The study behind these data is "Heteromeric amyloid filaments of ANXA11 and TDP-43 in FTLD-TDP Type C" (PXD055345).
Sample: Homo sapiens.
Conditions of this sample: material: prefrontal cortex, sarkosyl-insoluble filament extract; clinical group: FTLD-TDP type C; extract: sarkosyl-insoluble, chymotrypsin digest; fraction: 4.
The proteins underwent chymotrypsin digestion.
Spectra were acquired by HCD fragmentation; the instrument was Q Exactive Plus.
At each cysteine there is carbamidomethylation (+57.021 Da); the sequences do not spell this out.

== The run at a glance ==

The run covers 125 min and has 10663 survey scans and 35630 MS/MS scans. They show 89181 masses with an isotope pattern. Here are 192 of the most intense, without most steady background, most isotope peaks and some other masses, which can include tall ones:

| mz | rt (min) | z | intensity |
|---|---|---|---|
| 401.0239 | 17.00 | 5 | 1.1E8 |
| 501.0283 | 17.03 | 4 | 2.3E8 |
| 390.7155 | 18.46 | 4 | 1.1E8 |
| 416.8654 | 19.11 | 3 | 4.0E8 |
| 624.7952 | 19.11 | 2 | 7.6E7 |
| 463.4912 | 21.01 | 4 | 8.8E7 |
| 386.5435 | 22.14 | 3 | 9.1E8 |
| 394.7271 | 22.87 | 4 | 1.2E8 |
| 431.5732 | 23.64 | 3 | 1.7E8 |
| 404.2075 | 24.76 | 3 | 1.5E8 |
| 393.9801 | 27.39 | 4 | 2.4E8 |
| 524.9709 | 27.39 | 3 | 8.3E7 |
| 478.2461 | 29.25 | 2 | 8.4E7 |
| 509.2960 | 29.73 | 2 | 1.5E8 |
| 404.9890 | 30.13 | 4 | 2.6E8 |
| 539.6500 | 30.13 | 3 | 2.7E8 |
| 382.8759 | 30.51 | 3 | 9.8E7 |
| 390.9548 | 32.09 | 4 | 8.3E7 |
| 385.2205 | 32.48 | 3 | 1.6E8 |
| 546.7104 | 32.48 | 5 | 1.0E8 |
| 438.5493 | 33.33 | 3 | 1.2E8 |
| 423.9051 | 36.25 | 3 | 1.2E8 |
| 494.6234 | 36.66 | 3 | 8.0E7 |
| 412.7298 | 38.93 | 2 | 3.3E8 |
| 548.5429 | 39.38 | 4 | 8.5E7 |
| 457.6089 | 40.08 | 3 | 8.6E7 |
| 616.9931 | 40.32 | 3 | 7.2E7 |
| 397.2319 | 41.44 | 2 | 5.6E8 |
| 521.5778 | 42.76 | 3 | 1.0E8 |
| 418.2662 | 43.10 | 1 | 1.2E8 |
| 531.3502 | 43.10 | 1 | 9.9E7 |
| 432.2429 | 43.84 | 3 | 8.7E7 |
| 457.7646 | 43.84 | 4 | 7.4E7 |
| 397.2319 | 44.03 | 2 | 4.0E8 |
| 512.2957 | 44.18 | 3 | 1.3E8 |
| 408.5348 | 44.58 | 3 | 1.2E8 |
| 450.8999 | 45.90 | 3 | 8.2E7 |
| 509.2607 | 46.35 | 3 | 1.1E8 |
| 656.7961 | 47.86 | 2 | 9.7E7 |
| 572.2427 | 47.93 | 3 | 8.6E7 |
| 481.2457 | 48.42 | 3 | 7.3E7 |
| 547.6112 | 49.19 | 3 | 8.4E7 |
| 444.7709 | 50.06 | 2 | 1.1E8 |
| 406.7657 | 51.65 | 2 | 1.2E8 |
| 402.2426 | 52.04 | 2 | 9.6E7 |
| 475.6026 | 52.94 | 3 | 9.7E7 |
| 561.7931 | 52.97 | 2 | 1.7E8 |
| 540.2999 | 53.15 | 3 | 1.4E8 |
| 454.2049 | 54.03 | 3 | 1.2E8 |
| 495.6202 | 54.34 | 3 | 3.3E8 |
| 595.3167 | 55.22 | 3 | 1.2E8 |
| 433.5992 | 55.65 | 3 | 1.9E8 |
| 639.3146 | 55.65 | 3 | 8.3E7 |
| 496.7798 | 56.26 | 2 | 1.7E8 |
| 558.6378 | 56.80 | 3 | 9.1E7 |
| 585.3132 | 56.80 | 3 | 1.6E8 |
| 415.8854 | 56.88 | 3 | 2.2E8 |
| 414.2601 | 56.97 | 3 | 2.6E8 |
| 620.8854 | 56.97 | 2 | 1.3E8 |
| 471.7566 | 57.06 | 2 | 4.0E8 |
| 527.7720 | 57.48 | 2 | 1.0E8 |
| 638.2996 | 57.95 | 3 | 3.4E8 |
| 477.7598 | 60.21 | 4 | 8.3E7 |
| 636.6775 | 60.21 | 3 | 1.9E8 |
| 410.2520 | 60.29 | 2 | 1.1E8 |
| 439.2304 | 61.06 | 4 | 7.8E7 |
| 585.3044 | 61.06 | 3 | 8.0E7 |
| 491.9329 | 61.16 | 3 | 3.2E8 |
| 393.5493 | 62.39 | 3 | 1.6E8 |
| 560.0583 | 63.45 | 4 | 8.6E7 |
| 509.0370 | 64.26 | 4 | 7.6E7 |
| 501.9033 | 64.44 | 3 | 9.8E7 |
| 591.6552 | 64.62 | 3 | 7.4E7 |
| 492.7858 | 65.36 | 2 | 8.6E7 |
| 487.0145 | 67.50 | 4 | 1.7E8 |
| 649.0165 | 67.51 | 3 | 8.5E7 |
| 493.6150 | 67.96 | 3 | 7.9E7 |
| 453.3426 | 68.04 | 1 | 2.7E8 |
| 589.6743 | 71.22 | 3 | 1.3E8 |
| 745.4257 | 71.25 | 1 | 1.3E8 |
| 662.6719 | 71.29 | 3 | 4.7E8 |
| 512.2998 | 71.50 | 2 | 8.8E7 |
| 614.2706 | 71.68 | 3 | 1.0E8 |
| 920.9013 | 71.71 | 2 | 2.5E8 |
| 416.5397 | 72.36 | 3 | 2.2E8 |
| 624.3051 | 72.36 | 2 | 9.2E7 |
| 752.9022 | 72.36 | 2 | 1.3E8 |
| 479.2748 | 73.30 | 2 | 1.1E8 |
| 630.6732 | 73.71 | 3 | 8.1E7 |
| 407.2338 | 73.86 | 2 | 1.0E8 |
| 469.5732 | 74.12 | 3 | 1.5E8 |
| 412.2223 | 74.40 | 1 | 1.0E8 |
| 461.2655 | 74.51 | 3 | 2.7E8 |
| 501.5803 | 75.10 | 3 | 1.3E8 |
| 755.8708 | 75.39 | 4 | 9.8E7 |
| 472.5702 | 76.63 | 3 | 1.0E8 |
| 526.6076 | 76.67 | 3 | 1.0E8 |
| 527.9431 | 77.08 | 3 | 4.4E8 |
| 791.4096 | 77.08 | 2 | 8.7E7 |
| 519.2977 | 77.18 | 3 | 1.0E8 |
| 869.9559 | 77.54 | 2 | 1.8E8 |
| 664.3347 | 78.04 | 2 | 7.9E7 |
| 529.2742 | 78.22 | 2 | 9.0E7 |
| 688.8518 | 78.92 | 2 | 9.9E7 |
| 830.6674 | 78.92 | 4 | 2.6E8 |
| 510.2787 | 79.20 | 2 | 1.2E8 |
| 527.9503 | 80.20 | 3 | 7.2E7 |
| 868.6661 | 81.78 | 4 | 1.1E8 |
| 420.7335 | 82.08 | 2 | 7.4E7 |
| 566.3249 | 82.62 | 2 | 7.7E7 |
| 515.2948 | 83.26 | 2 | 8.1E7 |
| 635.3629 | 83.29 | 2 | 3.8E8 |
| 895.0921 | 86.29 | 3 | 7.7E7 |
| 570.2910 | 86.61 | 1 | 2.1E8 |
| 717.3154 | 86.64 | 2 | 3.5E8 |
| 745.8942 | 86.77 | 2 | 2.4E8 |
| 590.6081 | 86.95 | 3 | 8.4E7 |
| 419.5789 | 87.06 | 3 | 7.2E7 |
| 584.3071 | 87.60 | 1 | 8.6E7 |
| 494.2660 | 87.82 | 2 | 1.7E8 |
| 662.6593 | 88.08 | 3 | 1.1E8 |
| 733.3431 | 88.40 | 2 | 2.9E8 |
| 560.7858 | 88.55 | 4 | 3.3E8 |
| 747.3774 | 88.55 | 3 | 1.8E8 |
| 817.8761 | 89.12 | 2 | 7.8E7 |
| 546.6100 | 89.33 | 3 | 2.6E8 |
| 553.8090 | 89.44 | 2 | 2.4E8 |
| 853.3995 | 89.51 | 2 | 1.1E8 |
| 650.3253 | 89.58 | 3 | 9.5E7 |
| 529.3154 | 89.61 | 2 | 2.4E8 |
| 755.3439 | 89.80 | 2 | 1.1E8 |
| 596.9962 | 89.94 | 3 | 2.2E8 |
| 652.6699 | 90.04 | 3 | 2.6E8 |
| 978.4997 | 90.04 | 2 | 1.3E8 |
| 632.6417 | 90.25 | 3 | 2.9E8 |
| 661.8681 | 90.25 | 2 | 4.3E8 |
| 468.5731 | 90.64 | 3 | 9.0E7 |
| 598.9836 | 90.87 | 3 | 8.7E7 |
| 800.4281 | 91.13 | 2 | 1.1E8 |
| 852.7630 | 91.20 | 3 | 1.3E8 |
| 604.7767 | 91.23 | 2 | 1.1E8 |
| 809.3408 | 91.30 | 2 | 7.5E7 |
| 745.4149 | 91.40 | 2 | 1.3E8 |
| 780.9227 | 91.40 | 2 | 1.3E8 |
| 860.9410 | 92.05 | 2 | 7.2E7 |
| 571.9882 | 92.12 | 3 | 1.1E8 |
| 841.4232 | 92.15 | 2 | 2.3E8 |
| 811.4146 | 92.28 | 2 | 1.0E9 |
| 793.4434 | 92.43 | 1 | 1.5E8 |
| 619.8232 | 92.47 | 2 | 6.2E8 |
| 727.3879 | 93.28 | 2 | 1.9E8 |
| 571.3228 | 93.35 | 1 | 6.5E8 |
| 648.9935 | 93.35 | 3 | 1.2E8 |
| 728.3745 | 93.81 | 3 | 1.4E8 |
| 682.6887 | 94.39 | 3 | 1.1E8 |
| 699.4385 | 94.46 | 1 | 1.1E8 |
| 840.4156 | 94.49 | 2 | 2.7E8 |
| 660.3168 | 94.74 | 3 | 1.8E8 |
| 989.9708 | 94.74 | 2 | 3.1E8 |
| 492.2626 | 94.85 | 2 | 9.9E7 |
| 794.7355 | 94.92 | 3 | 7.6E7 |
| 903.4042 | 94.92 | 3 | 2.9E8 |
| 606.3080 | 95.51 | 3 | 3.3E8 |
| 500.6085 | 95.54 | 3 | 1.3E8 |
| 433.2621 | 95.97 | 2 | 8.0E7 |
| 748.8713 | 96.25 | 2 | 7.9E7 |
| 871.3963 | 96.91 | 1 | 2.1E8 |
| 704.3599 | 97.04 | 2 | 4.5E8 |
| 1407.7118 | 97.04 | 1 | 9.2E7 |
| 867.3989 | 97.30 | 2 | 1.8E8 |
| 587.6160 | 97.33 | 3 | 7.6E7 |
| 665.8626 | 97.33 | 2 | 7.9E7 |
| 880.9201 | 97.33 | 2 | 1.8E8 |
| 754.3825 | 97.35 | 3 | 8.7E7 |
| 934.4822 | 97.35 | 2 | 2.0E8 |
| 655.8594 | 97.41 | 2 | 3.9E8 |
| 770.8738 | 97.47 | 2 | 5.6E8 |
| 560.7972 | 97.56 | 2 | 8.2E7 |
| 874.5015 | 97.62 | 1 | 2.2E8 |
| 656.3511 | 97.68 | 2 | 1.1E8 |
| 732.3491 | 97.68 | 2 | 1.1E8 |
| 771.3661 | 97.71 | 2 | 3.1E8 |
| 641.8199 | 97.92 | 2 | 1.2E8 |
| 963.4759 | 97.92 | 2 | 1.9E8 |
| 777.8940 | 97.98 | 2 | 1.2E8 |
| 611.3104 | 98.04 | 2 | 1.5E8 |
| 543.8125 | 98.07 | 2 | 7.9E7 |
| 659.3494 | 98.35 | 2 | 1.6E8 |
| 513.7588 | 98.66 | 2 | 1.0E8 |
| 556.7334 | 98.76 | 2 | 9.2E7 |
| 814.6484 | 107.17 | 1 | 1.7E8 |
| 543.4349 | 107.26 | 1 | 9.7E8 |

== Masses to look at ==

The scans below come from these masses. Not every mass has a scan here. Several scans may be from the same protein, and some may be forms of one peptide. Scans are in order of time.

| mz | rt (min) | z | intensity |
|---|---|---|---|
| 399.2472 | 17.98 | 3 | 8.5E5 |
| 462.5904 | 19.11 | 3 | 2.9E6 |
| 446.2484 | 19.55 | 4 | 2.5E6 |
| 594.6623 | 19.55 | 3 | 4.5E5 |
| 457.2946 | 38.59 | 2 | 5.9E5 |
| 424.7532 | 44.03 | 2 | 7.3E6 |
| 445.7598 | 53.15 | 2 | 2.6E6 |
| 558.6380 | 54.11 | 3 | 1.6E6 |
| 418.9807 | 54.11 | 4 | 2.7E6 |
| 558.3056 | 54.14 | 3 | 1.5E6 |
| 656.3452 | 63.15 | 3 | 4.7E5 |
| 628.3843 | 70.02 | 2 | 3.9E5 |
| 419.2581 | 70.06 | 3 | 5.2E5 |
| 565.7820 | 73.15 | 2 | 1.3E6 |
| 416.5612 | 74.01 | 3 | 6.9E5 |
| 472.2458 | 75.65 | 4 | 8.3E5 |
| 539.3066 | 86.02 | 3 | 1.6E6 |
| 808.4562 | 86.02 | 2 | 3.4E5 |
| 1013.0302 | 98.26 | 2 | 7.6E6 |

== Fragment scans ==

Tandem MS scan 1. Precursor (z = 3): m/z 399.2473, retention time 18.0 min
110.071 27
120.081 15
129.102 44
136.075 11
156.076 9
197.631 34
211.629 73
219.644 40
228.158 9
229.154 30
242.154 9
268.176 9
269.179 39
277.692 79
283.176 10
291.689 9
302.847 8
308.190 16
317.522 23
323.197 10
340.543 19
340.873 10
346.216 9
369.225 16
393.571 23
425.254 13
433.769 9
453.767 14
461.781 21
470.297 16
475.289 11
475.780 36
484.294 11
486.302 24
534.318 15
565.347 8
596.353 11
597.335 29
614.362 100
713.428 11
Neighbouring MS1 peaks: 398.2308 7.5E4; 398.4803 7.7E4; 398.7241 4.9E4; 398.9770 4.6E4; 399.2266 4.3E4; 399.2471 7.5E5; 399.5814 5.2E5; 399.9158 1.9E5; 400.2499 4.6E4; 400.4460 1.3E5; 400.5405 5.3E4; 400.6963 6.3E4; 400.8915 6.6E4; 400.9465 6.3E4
Peptide call: KRTPVQRTPL (confidence 0.99)
Annotated peaks: 229.154 is y2, 486.302 is y4, 614.362 is y5, 713.428 is y6, 534.318 is y9++, 242.154 is b4++, 291.689 is b5++, 433.769 is b7++, 484.294 is b8++, 596.353 is y5-H2O, 597.335 is y5-NH3, 268.176 is b2-NH3, 369.225 is b3-NH3, 565.347 is b5-NH3, 283.176 is b5-NH3++, 425.254 is b7-NH3++, 475.289 is b8-H2O++, 475.780 is b8-NH3++, 393.571 is precursor-NH3+++

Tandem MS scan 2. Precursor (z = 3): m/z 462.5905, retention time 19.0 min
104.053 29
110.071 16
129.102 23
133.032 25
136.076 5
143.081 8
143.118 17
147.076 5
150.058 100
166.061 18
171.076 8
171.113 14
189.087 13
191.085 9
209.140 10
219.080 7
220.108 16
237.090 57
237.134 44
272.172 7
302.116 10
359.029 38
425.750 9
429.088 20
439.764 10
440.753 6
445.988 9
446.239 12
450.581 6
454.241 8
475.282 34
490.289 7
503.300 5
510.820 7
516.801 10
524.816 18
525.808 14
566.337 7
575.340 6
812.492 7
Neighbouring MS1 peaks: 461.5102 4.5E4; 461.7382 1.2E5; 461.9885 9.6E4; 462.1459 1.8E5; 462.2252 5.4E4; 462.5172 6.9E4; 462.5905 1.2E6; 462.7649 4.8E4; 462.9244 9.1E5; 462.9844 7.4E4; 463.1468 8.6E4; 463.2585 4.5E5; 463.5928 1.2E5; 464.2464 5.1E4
Peptide call: VHKQSKAVAVTSM (confidence 0.99)
Annotated peaks: 150.058 is y1, 237.090 is y2, 237.134 is b2, 439.764 is b8++, 475.282 is b9++, 524.816 is b10++, 575.340 is b11++, 219.080 is y2-H2O, 566.337 is b11-H2O++, 209.140 is a2, 143.118 is int AV-CO, 171.076 is int TS-H2O, 171.113 is int AV, 189.087 is int TS, 104.053 is immonium M, 110.071 is immonium H

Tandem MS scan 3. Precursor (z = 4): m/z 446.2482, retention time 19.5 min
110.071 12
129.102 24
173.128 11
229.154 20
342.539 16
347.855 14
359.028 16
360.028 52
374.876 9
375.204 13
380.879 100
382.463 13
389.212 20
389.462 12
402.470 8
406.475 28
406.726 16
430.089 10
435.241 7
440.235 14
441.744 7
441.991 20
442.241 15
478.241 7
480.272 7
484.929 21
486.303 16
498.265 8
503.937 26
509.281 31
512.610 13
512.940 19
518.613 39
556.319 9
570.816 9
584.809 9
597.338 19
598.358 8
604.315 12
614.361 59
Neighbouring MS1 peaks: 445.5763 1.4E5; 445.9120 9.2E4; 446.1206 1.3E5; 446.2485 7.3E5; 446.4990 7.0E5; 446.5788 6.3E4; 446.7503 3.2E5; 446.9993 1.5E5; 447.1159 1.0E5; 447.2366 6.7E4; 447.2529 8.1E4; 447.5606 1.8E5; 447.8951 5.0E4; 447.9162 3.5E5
Against scan 1, the neutral mass is about 586.24 Da heavier. Shared peaks include that scan's y2, y4 and y5. Shifted by that mass, divided by the ion's charge: that scan's b5++ to 584.809 (b10++ here).
Peptide call: DNRSNKRTPVQRTPL (confidence 0.90)
Annotated peaks: 229.154 is y2, 486.303 is y4, 614.361 is y5, 556.319 is y14+++, 584.809 is b10++, 484.929 is b12+++, 518.613 is b13+++, 597.338 is y5-NH3, 478.241 is b8-NH3++, 441.744 is precursor-H2O++++, 441.991 is precursor-NH3++++, 442.241 is precursor-NH3++++ isotope

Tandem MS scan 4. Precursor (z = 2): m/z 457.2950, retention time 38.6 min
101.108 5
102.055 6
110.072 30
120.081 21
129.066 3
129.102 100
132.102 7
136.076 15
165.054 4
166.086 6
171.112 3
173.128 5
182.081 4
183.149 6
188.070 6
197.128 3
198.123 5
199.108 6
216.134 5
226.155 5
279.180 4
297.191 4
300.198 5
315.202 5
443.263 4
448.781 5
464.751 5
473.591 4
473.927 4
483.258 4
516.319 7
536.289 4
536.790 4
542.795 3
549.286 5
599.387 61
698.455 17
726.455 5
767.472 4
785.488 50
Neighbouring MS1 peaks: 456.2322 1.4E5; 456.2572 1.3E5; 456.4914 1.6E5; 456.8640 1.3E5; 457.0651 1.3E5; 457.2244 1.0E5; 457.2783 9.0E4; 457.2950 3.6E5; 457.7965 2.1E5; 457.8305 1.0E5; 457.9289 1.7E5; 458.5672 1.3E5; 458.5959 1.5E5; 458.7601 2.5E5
Peptide call: KSVPTRLL (confidence 0.85) or KSVPRTLL (confidence 0.10)
More than one sequence is compatible with the scan.
Annotated peaks, taking the likeliest candidate: 132.102 is y1, 599.387 is y5, 300.198 is y5++, 698.455 is y6, 785.488 is y7, 216.134 is b2, 315.202 is b3, 767.472 is y7-H2O, 198.123 is b2-H2O, 199.108 is b2-NH3, 297.191 is b3-H2O, 101.108 is a1, 448.781 is precursor-NH3++

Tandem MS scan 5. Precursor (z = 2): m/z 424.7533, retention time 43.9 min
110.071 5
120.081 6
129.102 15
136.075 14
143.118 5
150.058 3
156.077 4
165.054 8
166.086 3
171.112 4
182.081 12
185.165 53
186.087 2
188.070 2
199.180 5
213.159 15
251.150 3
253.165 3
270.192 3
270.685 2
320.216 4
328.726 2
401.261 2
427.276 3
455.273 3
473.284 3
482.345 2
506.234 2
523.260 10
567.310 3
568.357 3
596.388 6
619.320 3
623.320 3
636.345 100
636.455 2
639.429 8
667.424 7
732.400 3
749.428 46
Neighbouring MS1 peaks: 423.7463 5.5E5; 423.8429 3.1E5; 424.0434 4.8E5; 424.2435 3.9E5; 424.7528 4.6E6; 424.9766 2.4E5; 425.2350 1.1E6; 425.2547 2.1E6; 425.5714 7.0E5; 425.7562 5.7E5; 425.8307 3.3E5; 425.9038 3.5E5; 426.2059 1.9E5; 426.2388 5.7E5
Peptide call: VLLRNAY (confidence 0.95)
Annotated peaks: 182.081 is y1, 523.260 is y4, 636.345 is y5, 749.428 is y6, 213.159 is b2, 482.345 is b4, 596.388 is b5, 667.424 is b6, 506.234 is y4-NH3, 619.320 is y5-NH3, 732.400 is y6-NH3, 185.165 is a2, 639.429 is a6, 186.087 is int NA, 270.192 is int LR, 455.273 is int LRNA, 136.075 is immonium Y

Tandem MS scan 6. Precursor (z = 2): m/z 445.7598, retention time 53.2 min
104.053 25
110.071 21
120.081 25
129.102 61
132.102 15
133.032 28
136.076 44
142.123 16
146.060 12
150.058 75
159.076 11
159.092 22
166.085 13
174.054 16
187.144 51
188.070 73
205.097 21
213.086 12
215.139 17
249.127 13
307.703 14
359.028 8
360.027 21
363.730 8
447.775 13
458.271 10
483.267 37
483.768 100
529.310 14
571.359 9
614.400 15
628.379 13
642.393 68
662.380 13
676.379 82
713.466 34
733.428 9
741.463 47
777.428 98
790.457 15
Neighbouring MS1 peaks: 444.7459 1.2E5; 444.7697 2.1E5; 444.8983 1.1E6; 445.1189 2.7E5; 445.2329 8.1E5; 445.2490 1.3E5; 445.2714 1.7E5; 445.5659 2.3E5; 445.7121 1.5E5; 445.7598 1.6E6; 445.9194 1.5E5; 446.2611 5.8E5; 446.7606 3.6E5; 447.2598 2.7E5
Peptide call: ITSRIAVM (confidence 0.99)
Annotated peaks: 150.058 is y1, 249.127 is y2, 676.379 is y6, 777.428 is y7, 215.139 is b2, 458.271 is b4, 571.359 is b5, 642.393 is b6, 741.463 is b7, 187.144 is a2, 614.400 is a6, 713.466 is a7, 104.053 is immonium M

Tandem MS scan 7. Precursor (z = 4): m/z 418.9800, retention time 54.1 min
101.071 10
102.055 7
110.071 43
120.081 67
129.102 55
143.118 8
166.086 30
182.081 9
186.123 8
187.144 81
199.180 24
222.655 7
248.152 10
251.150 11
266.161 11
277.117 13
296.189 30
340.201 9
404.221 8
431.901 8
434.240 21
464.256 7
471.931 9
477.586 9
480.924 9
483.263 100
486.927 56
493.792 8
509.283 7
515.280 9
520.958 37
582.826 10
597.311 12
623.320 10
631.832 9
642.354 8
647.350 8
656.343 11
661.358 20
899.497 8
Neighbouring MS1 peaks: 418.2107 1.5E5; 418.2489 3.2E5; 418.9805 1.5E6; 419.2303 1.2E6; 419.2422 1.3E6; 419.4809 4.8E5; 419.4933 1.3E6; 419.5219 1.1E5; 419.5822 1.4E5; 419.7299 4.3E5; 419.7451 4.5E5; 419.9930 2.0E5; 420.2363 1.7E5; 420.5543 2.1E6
Peptide call: TIHKGSIEDRLKEF (confidence 0.90)
Annotated peaks: 166.086 is y1, 404.221 is y6++, 597.311 is y10++, 661.358 is y11++, 486.927 is y12+++, 277.117 is y2-H2O, 187.144 is a2, 186.123 is int KG, 251.150 is int IH, 266.161 is int HK, 102.055 is immonium E, 110.071 is immonium H, 120.081 is immonium F

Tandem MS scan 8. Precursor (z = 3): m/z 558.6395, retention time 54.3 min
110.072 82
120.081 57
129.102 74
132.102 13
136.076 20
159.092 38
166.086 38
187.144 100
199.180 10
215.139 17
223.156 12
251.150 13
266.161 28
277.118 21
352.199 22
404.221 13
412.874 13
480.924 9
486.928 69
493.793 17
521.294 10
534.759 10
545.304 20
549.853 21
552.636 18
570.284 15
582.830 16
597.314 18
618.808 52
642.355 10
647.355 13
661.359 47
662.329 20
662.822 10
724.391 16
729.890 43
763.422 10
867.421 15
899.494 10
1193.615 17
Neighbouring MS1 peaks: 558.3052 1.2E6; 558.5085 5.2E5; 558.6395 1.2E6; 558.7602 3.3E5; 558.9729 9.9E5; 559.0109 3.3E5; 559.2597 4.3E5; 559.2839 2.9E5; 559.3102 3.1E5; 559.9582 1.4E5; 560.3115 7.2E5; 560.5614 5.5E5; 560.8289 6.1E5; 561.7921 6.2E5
Peptide call: TIHKGSIEDRLKEF selected as M+1 (confidence 0.90)
Annotated peaks: 166.086 is y1, 404.221 is y6++, 1193.615 is y10, 597.314 is y10++, 661.359 is y11++, 729.890 is y12++, 486.928 is y12+++, 215.139 is b2, 352.199 is b3, 277.118 is y2-H2O, 187.144 is a2, 552.636 is precursor-NH3+++, 223.156 is int IH-CO, 251.150 is int IH, 266.161 is int HK, 110.072 is immonium H, 120.081 is immonium F

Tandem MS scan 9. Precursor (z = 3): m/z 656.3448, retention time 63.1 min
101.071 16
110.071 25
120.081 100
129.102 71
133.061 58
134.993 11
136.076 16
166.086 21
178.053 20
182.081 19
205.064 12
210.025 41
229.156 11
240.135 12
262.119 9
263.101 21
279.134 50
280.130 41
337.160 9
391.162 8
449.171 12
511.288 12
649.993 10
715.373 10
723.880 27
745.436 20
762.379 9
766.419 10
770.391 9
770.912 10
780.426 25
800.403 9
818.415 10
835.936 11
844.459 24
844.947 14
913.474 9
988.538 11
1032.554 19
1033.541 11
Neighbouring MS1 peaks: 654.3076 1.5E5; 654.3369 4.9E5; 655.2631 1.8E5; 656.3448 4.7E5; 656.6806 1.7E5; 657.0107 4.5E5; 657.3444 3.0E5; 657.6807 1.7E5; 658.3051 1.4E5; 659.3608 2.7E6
Peptide call: FNEKKDILKESNIQFN (confidence 0.99)
Annotated peaks: 133.061 is y1, 280.130 is y2, 262.119 is b2, 391.162 is b3, 762.379 is b6, 723.880 is b12++, 780.426 is b13++, 844.459 is b14++, 263.101 is y2-NH3, 844.947 is y14-NH3++, 715.373 is b12-NH3++, 835.936 is b14-NH3++, 101.071 is immonium Q, 120.081 is immonium F

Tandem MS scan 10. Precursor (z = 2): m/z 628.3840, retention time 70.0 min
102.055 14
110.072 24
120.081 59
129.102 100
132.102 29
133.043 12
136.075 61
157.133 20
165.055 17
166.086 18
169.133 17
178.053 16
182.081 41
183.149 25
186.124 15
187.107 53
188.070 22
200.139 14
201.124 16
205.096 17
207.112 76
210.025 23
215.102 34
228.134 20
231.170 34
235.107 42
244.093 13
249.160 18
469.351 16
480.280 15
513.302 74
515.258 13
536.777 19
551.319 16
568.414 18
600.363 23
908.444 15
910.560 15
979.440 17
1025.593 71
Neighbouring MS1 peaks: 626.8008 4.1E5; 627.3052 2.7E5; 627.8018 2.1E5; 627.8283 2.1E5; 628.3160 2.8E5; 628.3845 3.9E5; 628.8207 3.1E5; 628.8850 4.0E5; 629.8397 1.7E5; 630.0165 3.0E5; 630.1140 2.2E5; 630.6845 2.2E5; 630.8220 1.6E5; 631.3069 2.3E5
Peptide call: KKLVVENVDVL (confidence 0.99)
Annotated peaks: 132.102 is y1, 231.170 is y2, 469.351 is b4, 568.414 is b5, 910.560 is b8, 1025.593 is b9, 513.302 is b9++, 102.055 is immonium E

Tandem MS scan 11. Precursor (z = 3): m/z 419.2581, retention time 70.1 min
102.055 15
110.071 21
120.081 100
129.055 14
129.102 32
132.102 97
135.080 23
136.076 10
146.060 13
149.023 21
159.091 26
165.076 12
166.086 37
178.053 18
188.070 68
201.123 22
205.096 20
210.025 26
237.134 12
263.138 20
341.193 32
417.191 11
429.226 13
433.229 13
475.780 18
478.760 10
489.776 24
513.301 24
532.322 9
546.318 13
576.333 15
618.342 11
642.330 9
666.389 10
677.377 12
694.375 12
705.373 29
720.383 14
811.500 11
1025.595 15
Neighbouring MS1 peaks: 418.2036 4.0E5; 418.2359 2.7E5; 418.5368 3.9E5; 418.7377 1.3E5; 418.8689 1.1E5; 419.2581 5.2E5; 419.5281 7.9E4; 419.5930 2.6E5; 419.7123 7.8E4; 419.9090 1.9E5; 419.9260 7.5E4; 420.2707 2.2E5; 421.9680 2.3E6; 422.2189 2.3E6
Same neutral mass as scan 10, at another charge and at about the same time. The peaks in common include that scan's b9, b9++ and y1.
Peptide call: KKLVVENVDVL (confidence 0.90)
Annotated peaks: 132.102 is y1, 129.102 is b2++, 811.500 is b7, 1025.595 is b9, 513.301 is b9++, 102.055 is immonium E

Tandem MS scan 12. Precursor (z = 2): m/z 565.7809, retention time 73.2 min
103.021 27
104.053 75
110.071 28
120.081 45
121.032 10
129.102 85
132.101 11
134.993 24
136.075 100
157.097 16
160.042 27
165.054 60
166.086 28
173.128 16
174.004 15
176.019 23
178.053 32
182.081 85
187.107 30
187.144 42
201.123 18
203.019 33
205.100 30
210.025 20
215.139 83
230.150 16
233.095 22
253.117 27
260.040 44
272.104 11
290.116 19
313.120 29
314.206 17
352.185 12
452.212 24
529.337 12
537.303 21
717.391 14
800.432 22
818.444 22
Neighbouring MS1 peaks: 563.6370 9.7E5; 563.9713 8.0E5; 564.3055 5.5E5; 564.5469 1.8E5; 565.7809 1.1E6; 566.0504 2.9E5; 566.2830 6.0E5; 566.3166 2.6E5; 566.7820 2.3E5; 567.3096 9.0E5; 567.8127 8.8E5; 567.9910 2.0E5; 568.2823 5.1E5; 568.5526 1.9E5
Peptide call: TKSIVGMTMY (confidence 0.99)
Annotated peaks: 182.081 is y1, 313.120 is y2, 230.150 is b2, 529.337 is b5, 717.391 is b7, 818.444 is b8, 800.432 is b8-H2O, 272.104 is int GMT-H2O, 290.116 is int GMT, 104.053 is immonium M, 136.075 is immonium Y

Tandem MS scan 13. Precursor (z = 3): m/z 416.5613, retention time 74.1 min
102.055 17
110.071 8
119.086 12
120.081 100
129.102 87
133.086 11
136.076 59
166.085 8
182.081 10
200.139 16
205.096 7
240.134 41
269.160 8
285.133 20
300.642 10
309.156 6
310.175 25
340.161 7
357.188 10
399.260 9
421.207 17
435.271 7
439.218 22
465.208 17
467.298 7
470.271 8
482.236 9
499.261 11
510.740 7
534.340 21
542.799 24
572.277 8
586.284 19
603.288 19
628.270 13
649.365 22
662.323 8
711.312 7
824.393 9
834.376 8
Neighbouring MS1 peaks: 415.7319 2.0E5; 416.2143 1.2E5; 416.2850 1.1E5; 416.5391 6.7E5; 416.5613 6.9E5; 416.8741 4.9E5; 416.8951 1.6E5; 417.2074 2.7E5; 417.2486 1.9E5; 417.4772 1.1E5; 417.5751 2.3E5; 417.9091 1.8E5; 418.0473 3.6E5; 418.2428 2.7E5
Peptide call: KNNIEDVRLF (confidence 0.99)
Annotated peaks: 166.085 is y1, 435.271 is y3, 534.340 is y4, 649.365 is y5, 357.188 is b3, 470.271 is b4, 340.161 is b3-NH3, 102.055 is immonium E, 120.081 is immonium F

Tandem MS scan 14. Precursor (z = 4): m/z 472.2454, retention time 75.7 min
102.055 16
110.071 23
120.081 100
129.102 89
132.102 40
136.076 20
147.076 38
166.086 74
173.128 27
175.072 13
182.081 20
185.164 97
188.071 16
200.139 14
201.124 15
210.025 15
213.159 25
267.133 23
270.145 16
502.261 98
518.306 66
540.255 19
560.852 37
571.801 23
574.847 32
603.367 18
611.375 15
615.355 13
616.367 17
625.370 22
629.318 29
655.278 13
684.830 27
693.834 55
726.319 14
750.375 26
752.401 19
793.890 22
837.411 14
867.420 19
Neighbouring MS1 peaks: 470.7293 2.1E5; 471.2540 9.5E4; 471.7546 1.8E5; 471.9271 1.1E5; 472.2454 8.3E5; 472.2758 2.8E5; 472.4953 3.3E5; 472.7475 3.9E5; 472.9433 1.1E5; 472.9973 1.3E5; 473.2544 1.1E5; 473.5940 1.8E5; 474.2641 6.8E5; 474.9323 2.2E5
Peptide call: LVSSIEDFKDHIPRET (confidence 0.99)
Annotated peaks: 502.261 is y4, 752.401 is y6, 867.420 is y7, 571.801 is y9++, 629.318 is y10++, 693.834 is y11++, 750.375 is y12++, 793.890 is y13++, 837.411 is y14++, 213.159 is b2, 102.055 is y1-H2O, 684.830 is y11-H2O++, 185.164 is a2, 147.076 is int SS-CO, 173.128 is int SI-CO, 175.072 is int SS, 201.124 is int SI, 110.071 is immonium H, 120.081 is immonium F

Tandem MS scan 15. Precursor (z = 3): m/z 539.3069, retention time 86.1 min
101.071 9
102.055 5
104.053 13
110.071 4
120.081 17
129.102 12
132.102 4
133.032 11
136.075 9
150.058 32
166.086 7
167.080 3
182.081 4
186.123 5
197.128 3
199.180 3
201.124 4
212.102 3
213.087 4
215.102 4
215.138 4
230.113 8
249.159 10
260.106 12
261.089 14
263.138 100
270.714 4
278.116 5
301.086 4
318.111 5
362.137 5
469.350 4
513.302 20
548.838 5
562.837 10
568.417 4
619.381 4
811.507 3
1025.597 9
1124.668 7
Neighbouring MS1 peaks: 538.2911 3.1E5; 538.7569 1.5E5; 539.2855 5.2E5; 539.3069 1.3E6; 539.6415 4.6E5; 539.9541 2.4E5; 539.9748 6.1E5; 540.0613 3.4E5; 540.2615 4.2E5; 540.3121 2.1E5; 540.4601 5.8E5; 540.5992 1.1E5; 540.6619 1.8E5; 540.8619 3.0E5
Against scan 10, this peptide measures about 360.15 Da heavier. Recurring here: scan 10's b4, b5, b9 and b9++.
Peptide call: KKLVVENVDVLTQM (confidence 0.99)
Annotated peaks: 150.058 is y1, 278.116 is y2, 129.102 is b2++, 469.350 is b4, 568.417 is b5, 811.507 is b7, 1025.597 is b9, 513.302 is b9++, 1124.668 is b10, 562.837 is b10++, 619.381 is b11++, 260.106 is y2-H2O, 261.089 is y2-NH3, 362.137 is y3-NH3, 101.071 is immonium Q, 102.055 is immonium E, 104.053 is immonium M

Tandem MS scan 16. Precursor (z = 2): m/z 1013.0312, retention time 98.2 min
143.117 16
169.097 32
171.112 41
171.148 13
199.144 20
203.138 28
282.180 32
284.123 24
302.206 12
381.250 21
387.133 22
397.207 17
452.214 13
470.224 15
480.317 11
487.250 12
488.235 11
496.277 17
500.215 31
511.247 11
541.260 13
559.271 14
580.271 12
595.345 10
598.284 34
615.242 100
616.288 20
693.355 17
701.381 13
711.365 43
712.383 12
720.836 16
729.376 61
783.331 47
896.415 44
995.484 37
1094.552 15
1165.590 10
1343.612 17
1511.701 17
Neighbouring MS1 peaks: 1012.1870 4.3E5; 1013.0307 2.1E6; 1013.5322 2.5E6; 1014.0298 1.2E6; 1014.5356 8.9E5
Peptide call: ELSSAAGLPCEIDPALVVAL (confidence 0.90)
Annotated peaks: 203.138 is y2, 302.206 is y3, 488.235 is b5, 559.271 is b6, 616.288 is b7, 729.376 is b8, 1343.612 is b13, 1511.701 is b15, 470.224 is b5-H2O, 541.260 is b6-H2O, 598.284 is b7-H2O, 711.365 is b8-H2O, 701.381 is a8, 282.180 is int PAL, 284.123 is int DPA, 381.250 is int PALV, 387.133 is int PCE, 397.207 is int IDPA, 480.317 is int PALVV, 500.215 is int LPCE, 615.242 is int PCEID

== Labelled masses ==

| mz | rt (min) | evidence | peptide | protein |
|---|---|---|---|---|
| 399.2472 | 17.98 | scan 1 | KRTPVQRTPL | DYNC1I2 |
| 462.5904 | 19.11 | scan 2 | VHKQSKAVAVTSM | DYNC1I2 |
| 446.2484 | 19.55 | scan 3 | DNRSNKRTPVQRTPL | DYNC1I2 |
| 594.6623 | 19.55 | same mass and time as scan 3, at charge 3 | DNRSNKRTPVQRTPL | DYNC1I2 |
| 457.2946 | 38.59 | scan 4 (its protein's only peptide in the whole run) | KSVPTRLL | PISD (rests on one peptide) |
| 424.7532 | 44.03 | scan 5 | VLLRNAY | NCKAP1 (or a close relative) |
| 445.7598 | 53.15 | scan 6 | ITSRIAVM | GAK |
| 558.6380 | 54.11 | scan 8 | TIHKGSIEDRLKEF selected as M+1 | NCKAP1 |
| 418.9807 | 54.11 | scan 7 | TIHKGSIEDRLKEF | NCKAP1 |
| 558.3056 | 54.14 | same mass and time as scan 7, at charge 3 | TIHKGSIEDRLKEF | NCKAP1 |
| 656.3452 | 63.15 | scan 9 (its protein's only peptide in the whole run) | FNEKKDILKESNIQFN | MRPS31 (rests on one peptide) |
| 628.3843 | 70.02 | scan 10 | KKLVVENVDVL | NCKAP1 |
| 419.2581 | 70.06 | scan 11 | KKLVVENVDVL | NCKAP1 |
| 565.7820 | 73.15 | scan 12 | TKSIVGMTMY | NCKAP1 |
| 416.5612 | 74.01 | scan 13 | KNNIEDVRLF | GAK |
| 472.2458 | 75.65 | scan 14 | LVSSIEDFKDHIPRET | NCKAP1 |
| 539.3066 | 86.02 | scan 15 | KKLVVENVDVLTQM | NCKAP1 |
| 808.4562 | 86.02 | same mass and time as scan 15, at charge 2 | KKLVVENVDVLTQM | NCKAP1 |
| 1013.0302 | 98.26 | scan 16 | ELSSAAGLPCEIDPALVVAL | NCKAP1 |

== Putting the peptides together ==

- Scans 1, 2 and 3: 3 peptides of Cytoplasmic dynein 1 intermediate chain 2 (DYNC1I2, Q13409). These scans cover residues 361-375 and 425-437 of its 638 residues.
- Scans 5, 7, 8, 10, 11, 12, 14, 15 and 16: 7 peptides of Nck-associated protein 1 (NCKAP1, Q9Y2A7). These scans cover residues 717-726, 867-880, 935-950, 960-979, 1045-1058 and 1110-1116 of its 1128 residues. 1 of the peptides could also come from a close relative.
- Scans 6 and 13: 2 peptides of Cyclin-G-associated kinase (GAK, O14976). These scans cover residues 413-420 and 432-441 of its 1311 residues.